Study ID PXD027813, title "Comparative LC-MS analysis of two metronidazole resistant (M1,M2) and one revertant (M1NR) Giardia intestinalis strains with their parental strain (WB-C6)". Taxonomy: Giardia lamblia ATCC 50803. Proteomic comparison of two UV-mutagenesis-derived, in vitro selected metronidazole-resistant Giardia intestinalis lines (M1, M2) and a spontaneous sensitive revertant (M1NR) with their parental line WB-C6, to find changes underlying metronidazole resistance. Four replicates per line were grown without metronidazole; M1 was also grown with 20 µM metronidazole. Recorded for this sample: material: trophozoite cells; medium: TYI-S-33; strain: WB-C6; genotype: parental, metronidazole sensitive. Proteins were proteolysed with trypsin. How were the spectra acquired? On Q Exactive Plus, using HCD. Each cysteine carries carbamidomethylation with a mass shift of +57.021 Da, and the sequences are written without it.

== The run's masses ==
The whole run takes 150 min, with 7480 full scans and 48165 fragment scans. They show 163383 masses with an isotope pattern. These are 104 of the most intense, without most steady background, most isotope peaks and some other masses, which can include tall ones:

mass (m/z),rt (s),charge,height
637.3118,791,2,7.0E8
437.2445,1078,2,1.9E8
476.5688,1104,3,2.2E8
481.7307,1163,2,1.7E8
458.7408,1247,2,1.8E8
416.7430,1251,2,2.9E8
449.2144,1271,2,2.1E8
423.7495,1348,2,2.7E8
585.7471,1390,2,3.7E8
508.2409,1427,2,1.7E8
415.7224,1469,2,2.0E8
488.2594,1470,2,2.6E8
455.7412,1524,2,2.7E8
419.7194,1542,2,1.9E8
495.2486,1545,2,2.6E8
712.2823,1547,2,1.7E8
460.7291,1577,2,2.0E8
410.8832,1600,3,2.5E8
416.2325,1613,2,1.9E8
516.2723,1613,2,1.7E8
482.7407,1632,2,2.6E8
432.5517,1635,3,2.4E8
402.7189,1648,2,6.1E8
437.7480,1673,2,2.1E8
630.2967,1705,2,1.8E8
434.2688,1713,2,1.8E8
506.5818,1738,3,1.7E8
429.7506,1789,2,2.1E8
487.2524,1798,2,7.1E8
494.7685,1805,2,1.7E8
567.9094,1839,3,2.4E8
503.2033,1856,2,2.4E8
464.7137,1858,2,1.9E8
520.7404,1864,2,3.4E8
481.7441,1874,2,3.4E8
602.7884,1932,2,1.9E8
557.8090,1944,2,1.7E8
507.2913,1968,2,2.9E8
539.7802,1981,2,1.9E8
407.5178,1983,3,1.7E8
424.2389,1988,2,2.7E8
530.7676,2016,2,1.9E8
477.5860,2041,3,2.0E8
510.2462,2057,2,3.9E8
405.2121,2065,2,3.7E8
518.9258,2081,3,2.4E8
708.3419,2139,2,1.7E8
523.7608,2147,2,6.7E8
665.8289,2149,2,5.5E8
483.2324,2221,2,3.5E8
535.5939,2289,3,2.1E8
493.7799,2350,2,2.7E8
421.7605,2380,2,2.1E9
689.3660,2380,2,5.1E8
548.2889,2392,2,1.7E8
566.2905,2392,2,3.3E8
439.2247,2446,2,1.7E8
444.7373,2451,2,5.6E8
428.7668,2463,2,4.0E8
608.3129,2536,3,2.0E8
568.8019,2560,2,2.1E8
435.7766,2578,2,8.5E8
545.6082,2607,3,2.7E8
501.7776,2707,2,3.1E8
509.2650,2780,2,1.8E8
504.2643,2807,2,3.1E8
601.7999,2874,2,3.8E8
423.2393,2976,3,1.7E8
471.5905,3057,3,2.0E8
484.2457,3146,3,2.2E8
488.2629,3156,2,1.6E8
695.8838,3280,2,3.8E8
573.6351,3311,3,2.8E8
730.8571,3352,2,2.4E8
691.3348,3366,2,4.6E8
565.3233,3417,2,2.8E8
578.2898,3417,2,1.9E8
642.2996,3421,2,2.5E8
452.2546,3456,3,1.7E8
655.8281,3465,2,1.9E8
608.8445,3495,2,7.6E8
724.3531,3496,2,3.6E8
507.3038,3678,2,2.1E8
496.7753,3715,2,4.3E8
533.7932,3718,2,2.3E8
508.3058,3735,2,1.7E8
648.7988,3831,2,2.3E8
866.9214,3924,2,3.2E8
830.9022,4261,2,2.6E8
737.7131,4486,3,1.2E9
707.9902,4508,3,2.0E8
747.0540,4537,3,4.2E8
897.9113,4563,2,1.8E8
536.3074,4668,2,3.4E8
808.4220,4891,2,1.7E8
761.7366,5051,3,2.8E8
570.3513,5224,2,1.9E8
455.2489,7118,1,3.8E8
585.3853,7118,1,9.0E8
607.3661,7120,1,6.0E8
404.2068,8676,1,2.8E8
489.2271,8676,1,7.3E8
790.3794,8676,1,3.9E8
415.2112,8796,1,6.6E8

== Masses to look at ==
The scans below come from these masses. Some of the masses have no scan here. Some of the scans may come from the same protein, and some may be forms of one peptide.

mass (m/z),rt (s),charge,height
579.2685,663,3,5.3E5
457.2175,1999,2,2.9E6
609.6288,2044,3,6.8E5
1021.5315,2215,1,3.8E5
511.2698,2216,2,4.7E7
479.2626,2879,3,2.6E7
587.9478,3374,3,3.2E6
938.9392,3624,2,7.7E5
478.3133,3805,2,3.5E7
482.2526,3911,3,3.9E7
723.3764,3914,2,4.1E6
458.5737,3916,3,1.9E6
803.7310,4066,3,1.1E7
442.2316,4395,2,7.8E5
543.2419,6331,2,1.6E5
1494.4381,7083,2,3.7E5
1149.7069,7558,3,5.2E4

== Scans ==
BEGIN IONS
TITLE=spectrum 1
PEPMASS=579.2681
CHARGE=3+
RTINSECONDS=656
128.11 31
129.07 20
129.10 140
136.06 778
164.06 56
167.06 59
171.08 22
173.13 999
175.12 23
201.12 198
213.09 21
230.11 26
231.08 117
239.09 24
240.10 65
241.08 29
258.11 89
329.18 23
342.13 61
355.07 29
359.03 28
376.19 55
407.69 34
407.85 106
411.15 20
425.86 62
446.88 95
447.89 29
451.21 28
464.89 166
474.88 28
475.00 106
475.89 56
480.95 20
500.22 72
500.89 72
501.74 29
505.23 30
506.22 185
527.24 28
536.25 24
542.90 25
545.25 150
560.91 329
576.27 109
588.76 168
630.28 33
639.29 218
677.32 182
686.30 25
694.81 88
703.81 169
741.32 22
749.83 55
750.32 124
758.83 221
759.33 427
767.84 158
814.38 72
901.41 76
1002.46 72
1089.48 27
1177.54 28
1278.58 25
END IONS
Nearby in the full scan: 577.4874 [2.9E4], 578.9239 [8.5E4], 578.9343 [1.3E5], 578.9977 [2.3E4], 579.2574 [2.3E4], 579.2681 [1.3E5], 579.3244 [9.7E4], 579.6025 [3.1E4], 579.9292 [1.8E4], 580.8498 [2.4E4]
Putative peptide: TVQETSSTSHTAENSR selected as M+1 (0.99)
Source protein: Carboxypeptidase (GL50803_0010976, A8BBD9)
Peak identities:
* 173.13 = a(2)
* 175.12 = y(1)
* 201.12 = b(2)
* 230.11 = QE-CO internal
* 240.10 = QE-H2O internal
* 258.11 = QE internal
* 329.18 = b(3)
* 376.19 = y(3)
* 407.69 = y(7)^2
* 451.21 = y(8)^2
* 501.74 = y(9)^2
* 505.23 = y(4)
* 536.25 = y(10)-H2O^2
* 545.25 = y(10)^2
* 576.27 = y(5)
* 588.76 = y(11)^2
* 630.28 = y(12)-H2O^2
* 639.29 = y(12)^2
* 677.32 = y(6)
* 694.81 = y(13)-H2O^2
* 703.81 = y(13)^2
* 758.83 = y(14)-H2O^2
* 759.33 = y(14)-NH3^2
* 767.84 = y(14)^2
* 814.38 = y(7)
* 901.41 = y(8)
* 1002.46 = y(9)
* 1089.48 = y(10)

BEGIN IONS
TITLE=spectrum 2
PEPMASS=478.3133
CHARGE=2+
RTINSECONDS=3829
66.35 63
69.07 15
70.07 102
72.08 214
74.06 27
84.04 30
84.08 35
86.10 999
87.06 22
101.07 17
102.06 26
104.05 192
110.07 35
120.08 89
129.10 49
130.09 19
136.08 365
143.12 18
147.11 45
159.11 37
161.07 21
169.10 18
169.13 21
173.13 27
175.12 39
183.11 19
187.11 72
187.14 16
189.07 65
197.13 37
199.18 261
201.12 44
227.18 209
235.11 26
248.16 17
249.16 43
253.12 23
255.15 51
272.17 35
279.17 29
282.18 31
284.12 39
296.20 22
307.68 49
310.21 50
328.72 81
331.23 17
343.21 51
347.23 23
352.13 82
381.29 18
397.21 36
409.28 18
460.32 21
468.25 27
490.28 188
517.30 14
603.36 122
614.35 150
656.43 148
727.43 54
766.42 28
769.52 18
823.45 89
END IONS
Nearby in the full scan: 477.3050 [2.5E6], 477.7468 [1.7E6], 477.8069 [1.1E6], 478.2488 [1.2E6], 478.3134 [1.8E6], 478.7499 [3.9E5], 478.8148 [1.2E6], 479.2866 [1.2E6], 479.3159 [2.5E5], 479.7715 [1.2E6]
Putative peptide: VSIPVLVTK (0.99)
Source protein: Small ribosomal subunit protein eS1 (GL50803_16265, A8BS79)
Peak identities:
* 70.07 = immonium P
* 72.08 = immonium V
* 74.06 = immonium T
* 84.08 = immonium K-NH3
* 86.10 = immonium L/I
* 129.10 = y(1)-H2O
* 130.09 = y(1)-NH3
* 147.11 = y(1)
* 159.11 = a(2)
* 169.10 = b(2)-H2O
* 187.11 = b(2)
* 248.16 = y(2)
* 282.18 = b(3)-H2O
* 310.21 = IPV internal
* 328.72 = y(6)^2
* 347.23 = y(3)
* 409.28 = PVLV internal
* 460.32 = y(4)
* 656.43 = y(6)
* 769.52 = y(7)
Probably co-isolated: MGYLFAPR (2+, m/z 477.75): y(1) 175.12, b(2) 189.07, y(2) 272.17, y(3) 343.21, b(3) 352.13, y(4) 490.28, y(5) 603.36, y(6) 766.42, y(7) 823.45

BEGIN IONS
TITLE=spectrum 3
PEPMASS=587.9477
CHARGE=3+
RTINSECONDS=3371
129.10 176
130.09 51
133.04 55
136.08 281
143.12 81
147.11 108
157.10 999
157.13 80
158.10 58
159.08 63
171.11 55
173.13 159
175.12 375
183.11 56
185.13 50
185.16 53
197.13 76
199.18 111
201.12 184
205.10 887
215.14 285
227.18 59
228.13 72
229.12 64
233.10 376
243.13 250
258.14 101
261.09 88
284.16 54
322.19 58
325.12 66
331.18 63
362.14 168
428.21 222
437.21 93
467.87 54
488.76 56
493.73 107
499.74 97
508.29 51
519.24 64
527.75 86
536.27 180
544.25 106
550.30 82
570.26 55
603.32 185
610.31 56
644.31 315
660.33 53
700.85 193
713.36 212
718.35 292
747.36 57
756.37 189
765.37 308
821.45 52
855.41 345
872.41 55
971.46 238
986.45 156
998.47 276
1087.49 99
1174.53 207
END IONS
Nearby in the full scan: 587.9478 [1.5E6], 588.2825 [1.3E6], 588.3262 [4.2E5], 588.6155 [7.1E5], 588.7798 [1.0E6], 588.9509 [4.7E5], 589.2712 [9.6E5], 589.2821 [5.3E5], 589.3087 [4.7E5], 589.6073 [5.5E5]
Putative peptide: TMELLSTMHDSNQVR (0.99)
Source protein: Small ribosomal subunit protein eS1 (GL50803_16265, A8BS79)
Peak identities:
* 173.13 = LS-CO internal
* 175.12 = y(1)
* 183.11 = LS-H2O internal
* 199.18 = LL-CO internal
* 201.12 = LS internal
* 205.10 = a(2)
* 215.14 = EL-CO internal
* 227.18 = LL internal
* 228.13 = QV internal
* 233.10 = b(2)
* 243.13 = EL internal
* 261.09 = ME internal
* 362.14 = b(3)
* 428.21 = y(7)^2
* 493.73 = y(8)^2
* 544.25 = y(9)^2
* 603.32 = y(5)
* 644.31 = y(11)^2
* 700.85 = y(12)^2
* 718.35 = y(6)
* 756.37 = y(13)-H2O^2
* 765.37 = y(13)^2
* 855.41 = y(7)
* 986.45 = y(8)
* 1087.49 = y(9)
* 1174.53 = y(10)

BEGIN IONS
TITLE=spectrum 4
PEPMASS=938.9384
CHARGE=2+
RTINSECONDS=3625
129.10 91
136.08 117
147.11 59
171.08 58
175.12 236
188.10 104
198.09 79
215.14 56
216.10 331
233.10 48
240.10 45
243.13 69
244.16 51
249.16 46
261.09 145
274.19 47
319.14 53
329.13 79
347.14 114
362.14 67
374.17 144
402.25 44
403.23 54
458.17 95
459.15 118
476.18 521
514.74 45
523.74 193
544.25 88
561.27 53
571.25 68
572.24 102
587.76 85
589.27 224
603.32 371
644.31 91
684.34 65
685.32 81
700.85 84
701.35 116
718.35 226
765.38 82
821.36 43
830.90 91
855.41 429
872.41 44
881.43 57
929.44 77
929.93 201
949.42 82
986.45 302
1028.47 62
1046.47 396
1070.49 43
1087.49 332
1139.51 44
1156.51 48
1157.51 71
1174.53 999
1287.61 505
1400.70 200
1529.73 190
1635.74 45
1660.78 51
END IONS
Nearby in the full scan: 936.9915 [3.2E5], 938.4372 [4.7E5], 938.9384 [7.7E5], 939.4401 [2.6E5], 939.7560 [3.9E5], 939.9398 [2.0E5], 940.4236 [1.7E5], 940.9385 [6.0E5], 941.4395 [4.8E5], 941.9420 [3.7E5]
Putative peptide: NTMELLSTMHDSNQVR selected as M+1 (0.99)
Source protein: Small ribosomal subunit protein eS1 (GL50803_16265, A8BS79)
Peak identities:
* 175.12 = y(1)
* 188.10 = a(2)
* 198.09 = b(2)-H2O
* 215.14 = EL-CO internal
* 216.10 = b(2)
* 233.10 = TM internal
* 243.13 = EL internal
* 261.09 = ME internal
* 274.19 = y(2)
* 319.14 = a(3)
* 329.13 = b(3)-H2O
* 347.14 = b(3)
* 362.14 = TME internal
* 374.17 = MEL internal
* 402.25 = y(3)
* 458.17 = b(4)-H2O
* 459.15 = b(4)-NH3
* 476.18 = b(4)
* 544.25 = y(9)^2
* 561.27 = a(5)
* 572.24 = b(5)-NH3
* 587.76 = y(10)^2
* 589.27 = b(5)
* 603.32 = y(5)
* 644.31 = y(11)^2
* 684.34 = b(6)-H2O
* 685.32 = b(6)-NH3
* 700.85 = y(12)^2
* 701.35 = y(12)^2 iso1
* 718.35 = y(6)
* 765.38 = y(13)^2
* 830.90 = y(14)^2
* 855.41 = y(7)
* 872.41 = b(8)-H2O
* 881.43 = y(15)^2
* 929.44 = prec-H2O^2
* 929.93 = prec-NH3^2
* 986.45 = y(8)
* 1087.49 = y(9)
* 1156.51 = y(10)-H2O
* 1157.51 = y(10)-H2O iso1
* 1174.53 = y(10)
* 1287.61 = y(11)
* 1400.70 = y(12)
* 1529.73 = y(13)
* 1660.78 = y(14)

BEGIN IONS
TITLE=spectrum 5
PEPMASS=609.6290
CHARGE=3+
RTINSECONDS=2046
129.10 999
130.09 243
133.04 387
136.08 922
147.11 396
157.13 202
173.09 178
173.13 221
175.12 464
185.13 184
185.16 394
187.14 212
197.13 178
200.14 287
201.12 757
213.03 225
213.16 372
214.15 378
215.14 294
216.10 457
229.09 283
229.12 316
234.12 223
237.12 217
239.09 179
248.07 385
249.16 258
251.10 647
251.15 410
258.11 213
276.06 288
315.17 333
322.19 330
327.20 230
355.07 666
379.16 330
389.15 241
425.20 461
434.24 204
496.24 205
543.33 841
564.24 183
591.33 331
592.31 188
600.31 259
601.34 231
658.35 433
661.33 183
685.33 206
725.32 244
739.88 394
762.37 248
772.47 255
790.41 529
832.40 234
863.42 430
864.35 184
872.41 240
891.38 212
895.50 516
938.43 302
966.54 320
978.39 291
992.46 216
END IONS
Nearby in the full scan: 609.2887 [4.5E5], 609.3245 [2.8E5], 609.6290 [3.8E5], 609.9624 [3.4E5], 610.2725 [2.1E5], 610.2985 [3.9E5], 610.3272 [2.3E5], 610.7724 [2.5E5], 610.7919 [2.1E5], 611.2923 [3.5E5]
Putative peptide: SCTYNNSEVTKPGTLR (0.90)
Source protein: Carboxypeptidase (GL50803_0010976, A8BBD9)
Peak identities:
* 133.04 = immonium C(cam)
* 136.08 = immonium Y
* 175.12 = y(1)
* 248.07 = b(2)
* 327.20 = y(6)-H2O^2
* 379.16 = TYN internal
* 543.33 = y(5)
* 601.34 = y(11)^2
* 658.35 = y(12)^2
* 739.88 = y(13)^2
* 772.47 = y(7)
* 790.41 = y(14)^2

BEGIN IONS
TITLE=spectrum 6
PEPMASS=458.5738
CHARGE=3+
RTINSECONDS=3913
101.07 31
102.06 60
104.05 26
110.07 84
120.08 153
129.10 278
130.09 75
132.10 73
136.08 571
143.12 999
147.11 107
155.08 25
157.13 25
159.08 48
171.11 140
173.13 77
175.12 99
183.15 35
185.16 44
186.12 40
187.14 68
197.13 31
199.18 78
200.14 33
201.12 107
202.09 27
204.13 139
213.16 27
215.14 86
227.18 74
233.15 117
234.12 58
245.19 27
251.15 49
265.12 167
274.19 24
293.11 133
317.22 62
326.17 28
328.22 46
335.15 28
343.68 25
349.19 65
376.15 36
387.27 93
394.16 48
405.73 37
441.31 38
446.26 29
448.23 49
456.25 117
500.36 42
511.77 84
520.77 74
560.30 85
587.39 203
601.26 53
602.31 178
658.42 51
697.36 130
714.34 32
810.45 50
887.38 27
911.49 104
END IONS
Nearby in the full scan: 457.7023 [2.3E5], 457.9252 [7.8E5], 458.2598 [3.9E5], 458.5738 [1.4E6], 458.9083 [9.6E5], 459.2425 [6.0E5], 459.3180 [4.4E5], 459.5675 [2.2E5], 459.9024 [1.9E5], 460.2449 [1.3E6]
Putative peptide: GIYETLHNELGK (0.70) / GIYETLHNEIGK (0.30)
Mass alone cannot separate the I and L versions.
Source protein: Small ribosomal subunit protein eS1 (GL50803_16265, A8BS79)
Peak identities, assuming the first:
* 102.06 = immonium E
* 110.07 = immonium H
* 129.10 = y(1)-H2O
* 130.09 = y(1)-NH3
* 136.08 = immonium Y
* 143.12 = a(2)
* 147.11 = y(1)
* 171.11 = b(2)
* 186.12 = y(2)-H2O
* 187.14 = TL-CO internal
* 197.13 = TL-H2O internal
* 204.13 = y(2)
* 215.14 = TL internal
* 251.15 = LH internal
* 265.12 = YE-CO internal
* 293.11 = YE internal
* 317.22 = y(3)
* 349.19 = y(6)^2
* 376.15 = YET-H2O internal
* 394.16 = YET internal
* 405.73 = y(7)^2
* 446.26 = y(4)
* 456.25 = y(8)^2
* 511.77 = y(9)-H2O^2
* 520.77 = y(9)^2
* 560.30 = y(5)
* 602.31 = y(10)^2
* 697.36 = y(6)
* 810.45 = y(7)
* 911.49 = y(8)

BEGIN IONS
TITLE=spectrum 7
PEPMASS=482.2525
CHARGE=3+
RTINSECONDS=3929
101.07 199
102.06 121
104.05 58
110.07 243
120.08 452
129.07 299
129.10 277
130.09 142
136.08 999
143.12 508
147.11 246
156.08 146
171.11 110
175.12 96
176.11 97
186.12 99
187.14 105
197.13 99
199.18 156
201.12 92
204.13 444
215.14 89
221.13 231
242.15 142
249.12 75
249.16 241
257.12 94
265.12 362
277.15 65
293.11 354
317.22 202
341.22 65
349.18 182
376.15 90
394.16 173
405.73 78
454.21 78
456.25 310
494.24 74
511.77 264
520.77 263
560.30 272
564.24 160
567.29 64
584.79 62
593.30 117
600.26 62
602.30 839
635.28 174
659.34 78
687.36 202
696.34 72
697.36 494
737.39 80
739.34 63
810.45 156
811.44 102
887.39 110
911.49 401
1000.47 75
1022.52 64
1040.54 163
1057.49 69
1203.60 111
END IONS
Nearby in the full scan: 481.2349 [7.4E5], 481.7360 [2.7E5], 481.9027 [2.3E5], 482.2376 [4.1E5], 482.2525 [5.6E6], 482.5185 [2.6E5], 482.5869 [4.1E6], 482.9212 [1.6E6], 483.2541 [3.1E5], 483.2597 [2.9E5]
Putative peptide: AGIYETLHNELGK (0.65) / AGIYETLHNEIGK (0.35)
Mass alone cannot separate the I and L versions.
Source protein: Small ribosomal subunit protein eS1 (GL50803_16265, A8BS79)
Peak identities, assuming the first:
* 101.07 = a(2)
* 102.06 = immonium E
* 110.07 = immonium H
* 129.07 = b(2)
* 129.10 = y(1)-H2O
* 130.09 = y(1)-NH3
* 136.08 = immonium Y
* 143.12 = GI-CO internal
* 147.11 = y(1)
* 171.11 = GI internal
* 186.12 = y(2)-H2O
* 187.14 = TL-CO internal
* 197.13 = TL-H2O internal
* 204.13 = y(2)
* 215.14 = TL internal
* 242.15 = b(3)
* 249.16 = IY-CO internal
* 265.12 = YE-CO internal
* 277.15 = IY internal
* 293.11 = YE internal
* 317.22 = y(3)
* 349.18 = y(6)^2
* 376.15 = YET-H2O internal
* 394.16 = YET internal
* 405.73 = y(7)^2
* 456.25 = y(8)^2
* 494.24 = LHNE internal
* 511.77 = y(9)-H2O^2
* 520.77 = y(9)^2
* 560.30 = y(5)
* 593.30 = y(10)-H2O^2
* 602.30 = y(10)^2
* 687.36 = y(12)^2
* 697.36 = y(6)
* 810.45 = y(7)
* 911.49 = y(8)
* 1022.52 = y(9)-H2O
* 1040.54 = y(9)
* 1203.60 = y(10)

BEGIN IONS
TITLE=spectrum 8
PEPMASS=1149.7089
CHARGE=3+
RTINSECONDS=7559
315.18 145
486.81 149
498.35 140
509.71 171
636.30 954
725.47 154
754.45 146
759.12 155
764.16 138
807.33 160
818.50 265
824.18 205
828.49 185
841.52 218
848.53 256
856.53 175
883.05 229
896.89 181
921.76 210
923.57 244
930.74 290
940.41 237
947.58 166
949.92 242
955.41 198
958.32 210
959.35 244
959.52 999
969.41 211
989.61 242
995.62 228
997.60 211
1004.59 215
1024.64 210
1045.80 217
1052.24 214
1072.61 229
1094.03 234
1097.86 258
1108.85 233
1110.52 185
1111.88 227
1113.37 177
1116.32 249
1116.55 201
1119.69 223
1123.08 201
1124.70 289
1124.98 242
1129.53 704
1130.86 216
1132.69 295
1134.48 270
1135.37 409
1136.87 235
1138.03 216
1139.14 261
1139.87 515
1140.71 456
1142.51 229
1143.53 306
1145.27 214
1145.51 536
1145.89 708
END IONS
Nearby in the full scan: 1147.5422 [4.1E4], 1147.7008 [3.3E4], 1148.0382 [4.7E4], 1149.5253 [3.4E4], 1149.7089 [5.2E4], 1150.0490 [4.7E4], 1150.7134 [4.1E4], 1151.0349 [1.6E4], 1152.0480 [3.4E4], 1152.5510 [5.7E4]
Putative peptide: none found

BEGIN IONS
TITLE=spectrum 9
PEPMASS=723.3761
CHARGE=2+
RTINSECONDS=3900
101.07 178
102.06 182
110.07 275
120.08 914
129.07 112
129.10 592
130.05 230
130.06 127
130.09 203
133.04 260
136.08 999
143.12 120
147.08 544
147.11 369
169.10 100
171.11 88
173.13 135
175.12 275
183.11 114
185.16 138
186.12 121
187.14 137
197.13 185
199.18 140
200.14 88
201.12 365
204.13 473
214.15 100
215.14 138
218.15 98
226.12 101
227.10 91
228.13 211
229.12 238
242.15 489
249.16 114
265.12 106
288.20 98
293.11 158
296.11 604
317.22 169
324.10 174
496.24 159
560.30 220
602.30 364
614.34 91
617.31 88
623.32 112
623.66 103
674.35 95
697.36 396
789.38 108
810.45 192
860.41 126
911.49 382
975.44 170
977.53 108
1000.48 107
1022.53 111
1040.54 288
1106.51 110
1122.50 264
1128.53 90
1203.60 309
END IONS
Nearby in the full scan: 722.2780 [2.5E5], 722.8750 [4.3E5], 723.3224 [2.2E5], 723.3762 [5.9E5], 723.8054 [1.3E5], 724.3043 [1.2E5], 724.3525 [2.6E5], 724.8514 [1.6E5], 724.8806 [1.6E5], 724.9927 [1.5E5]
Putative peptide: AGIYETLHNELGK selected as M+1 (0.70) / AGIYETLHNEIGK selected as M+1 (0.30)
Mass alone cannot separate the I and L versions.
Source protein: Small ribosomal subunit protein eS1 (GL50803_16265, A8BS79)
Peak identities, assuming the first:
* 101.07 = a(2)
* 102.06 = immonium E
* 110.07 = immonium H
* 129.07 = b(2)
* 129.10 = y(1)-H2O
* 130.09 = y(1)-NH3
* 136.08 = immonium Y
* 147.11 = y(1)
* 186.12 = y(2)-H2O
* 204.13 = y(2)
* 214.15 = a(3)
* 242.15 = b(3)
* 317.22 = y(3)
* 560.30 = y(5)
* 602.30 = y(10)^2
* 697.36 = y(6)
* 810.45 = y(7)
* 911.49 = y(8)
* 1022.53 = y(9)-H2O
* 1040.54 = y(9)
* 1128.53 = b(10)
* 1203.60 = y(10)

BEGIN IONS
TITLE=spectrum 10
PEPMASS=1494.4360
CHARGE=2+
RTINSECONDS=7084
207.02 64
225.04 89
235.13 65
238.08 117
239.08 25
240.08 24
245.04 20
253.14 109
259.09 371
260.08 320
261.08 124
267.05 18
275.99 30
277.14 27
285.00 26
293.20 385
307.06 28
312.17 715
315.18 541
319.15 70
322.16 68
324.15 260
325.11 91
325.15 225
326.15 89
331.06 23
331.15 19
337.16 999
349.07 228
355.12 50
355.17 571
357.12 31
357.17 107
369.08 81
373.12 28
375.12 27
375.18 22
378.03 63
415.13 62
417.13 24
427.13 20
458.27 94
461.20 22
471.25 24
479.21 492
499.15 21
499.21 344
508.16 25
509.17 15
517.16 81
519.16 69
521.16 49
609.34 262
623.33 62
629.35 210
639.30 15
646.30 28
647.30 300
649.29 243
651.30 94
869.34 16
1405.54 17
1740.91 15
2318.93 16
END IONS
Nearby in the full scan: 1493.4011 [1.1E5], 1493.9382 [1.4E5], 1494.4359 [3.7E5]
Putative peptide: no confident match

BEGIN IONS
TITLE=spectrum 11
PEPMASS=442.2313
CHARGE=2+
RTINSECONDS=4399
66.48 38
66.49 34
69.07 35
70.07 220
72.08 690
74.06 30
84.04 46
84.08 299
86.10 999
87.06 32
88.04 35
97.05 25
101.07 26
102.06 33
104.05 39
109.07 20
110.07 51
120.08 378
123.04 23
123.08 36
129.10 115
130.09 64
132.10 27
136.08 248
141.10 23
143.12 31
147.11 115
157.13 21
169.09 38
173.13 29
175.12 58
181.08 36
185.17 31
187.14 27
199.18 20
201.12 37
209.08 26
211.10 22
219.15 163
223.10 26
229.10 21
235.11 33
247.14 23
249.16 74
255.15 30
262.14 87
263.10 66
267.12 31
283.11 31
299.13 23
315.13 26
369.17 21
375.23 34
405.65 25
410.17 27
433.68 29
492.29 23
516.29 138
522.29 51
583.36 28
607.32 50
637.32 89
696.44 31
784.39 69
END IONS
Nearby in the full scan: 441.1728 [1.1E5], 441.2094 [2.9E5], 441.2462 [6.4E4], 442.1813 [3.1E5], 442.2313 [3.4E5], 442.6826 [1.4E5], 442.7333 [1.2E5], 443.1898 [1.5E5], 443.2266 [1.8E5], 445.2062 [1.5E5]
Putative peptide: VFDFLDK (0.99)
Source protein: Carboxypeptidase (GL50803_0010976, A8BBD9)
Peak identities:
* 72.08 = immonium V
* 84.08 = immonium K-NH3
* 86.10 = immonium L/I
* 88.04 = immonium D
* 120.08 = immonium F
* 129.10 = y(1)-H2O
* 130.09 = y(1)-NH3
* 147.11 = y(1)
* 219.15 = a(2)
* 235.11 = FD-CO internal
* 247.14 = b(2)
* 262.14 = y(2)
* 263.10 = FD internal
* 375.23 = y(3)
* 410.17 = FDF internal
* 522.29 = y(4)
* 637.32 = y(5)
* 784.39 = y(6)

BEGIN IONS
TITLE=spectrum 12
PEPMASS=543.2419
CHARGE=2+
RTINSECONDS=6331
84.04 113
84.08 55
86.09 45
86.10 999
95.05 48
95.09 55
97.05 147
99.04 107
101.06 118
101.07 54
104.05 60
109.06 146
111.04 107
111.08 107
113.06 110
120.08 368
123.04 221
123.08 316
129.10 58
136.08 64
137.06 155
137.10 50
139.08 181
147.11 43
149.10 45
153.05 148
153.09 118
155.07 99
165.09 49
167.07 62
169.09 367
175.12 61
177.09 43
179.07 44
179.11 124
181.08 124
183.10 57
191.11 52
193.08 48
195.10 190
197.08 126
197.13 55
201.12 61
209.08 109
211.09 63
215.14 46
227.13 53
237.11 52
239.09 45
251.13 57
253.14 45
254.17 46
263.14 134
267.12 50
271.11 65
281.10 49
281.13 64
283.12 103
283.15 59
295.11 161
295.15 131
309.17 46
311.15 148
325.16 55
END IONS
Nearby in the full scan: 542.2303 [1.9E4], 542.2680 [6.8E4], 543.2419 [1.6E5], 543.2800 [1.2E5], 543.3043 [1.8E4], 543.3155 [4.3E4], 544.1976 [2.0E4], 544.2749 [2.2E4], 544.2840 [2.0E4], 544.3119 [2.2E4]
Putative peptide: unassigned

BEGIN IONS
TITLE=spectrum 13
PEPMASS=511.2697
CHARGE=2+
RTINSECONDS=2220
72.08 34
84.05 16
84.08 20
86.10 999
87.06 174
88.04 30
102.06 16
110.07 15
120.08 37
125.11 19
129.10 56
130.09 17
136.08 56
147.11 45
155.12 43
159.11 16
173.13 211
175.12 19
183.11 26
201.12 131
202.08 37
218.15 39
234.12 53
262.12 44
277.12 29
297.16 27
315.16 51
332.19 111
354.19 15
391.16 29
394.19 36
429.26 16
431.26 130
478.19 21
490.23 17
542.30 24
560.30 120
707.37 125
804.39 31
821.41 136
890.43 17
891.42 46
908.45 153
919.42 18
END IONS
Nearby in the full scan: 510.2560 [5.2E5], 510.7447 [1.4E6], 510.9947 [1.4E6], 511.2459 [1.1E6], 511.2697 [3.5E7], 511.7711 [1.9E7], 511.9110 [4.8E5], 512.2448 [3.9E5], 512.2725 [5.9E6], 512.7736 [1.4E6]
Putative peptide: LSNFEVNAK (0.99)
Source protein: Small ribosomal subunit protein eS1 (GL50803_16265, A8BS79)
Peak identities:
* 72.08 = immonium V
* 84.05 = immonium E-H2O
* 84.08 = immonium K-NH3
* 86.10 = immonium L/I
* 87.06 = immonium N
* 102.06 = immonium E
* 120.08 = immonium F
* 129.10 = y(1)-H2O
* 130.09 = y(1)-NH3
* 147.11 = y(1)
* 173.13 = a(2)
* 183.11 = b(2)-H2O
* 201.12 = b(2)
* 202.08 = SN internal
* 218.15 = y(2)
* 234.12 = NF-CO internal
* 262.12 = NF internal
* 277.12 = FE internal
* 297.16 = b(3)-H2O
* 315.16 = b(3)
* 332.19 = y(3)
* 354.19 = y(6)^2
* 391.16 = NFE internal
* 431.26 = y(4)
* 478.19 = SNFE internal
* 490.23 = NFEV internal
* 542.30 = y(5)-H2O
* 560.30 = y(5)
* 707.37 = y(6)
* 804.39 = b(7)
* 821.41 = y(7)
* 890.43 = y(8)-H2O
* 891.42 = y(8)-NH3
* 908.45 = y(8)

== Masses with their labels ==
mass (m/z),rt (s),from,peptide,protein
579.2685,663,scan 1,TVQETSSTSHTAENSR selected as M+1,Carboxypeptidase (A8BBD9)
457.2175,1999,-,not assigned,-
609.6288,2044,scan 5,SCTYNNSEVTKPGTLR,Carboxypeptidase (A8BBD9)
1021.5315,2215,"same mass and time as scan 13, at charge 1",LSNFEVNAK,GL50803_16265
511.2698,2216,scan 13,LSNFEVNAK,GL50803_16265
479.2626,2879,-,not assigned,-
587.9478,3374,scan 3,TMELLSTMHDSNQVR,GL50803_16265
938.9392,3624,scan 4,NTMELLSTMHDSNQVR selected as M+1,GL50803_16265
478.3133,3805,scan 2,VSIPVLVTK,GL50803_16265
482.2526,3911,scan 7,AGIYETLHNELGK (I or L uncertain),GL50803_16265
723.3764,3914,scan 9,AGIYETLHNELGK selected as M+1 (I or L uncertain),GL50803_16265
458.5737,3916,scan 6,GIYETLHNELGK (I or L uncertain),GL50803_16265
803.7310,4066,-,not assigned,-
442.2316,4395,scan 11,VFDFLDK,Carboxypeptidase (A8BBD9)
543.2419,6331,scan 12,not assigned,-
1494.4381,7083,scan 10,not assigned,-
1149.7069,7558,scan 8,not assigned,-

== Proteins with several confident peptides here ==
- Scans 1, 5 and 11: 3 peptides of Carboxypeptidase (GL50803_0010976, A8BBD9). These scans cover residues 879-894, 981-996 and 1223-1229 of its 1422 residues.
- Scans 2, 3, 4, 6, 7, 9 and 13: 6 peptides of Small ribosomal subunit protein eS1 (GL50803_16265, A8BS79). These scans cover residues 166-196 and 223-238 of its 248 residues.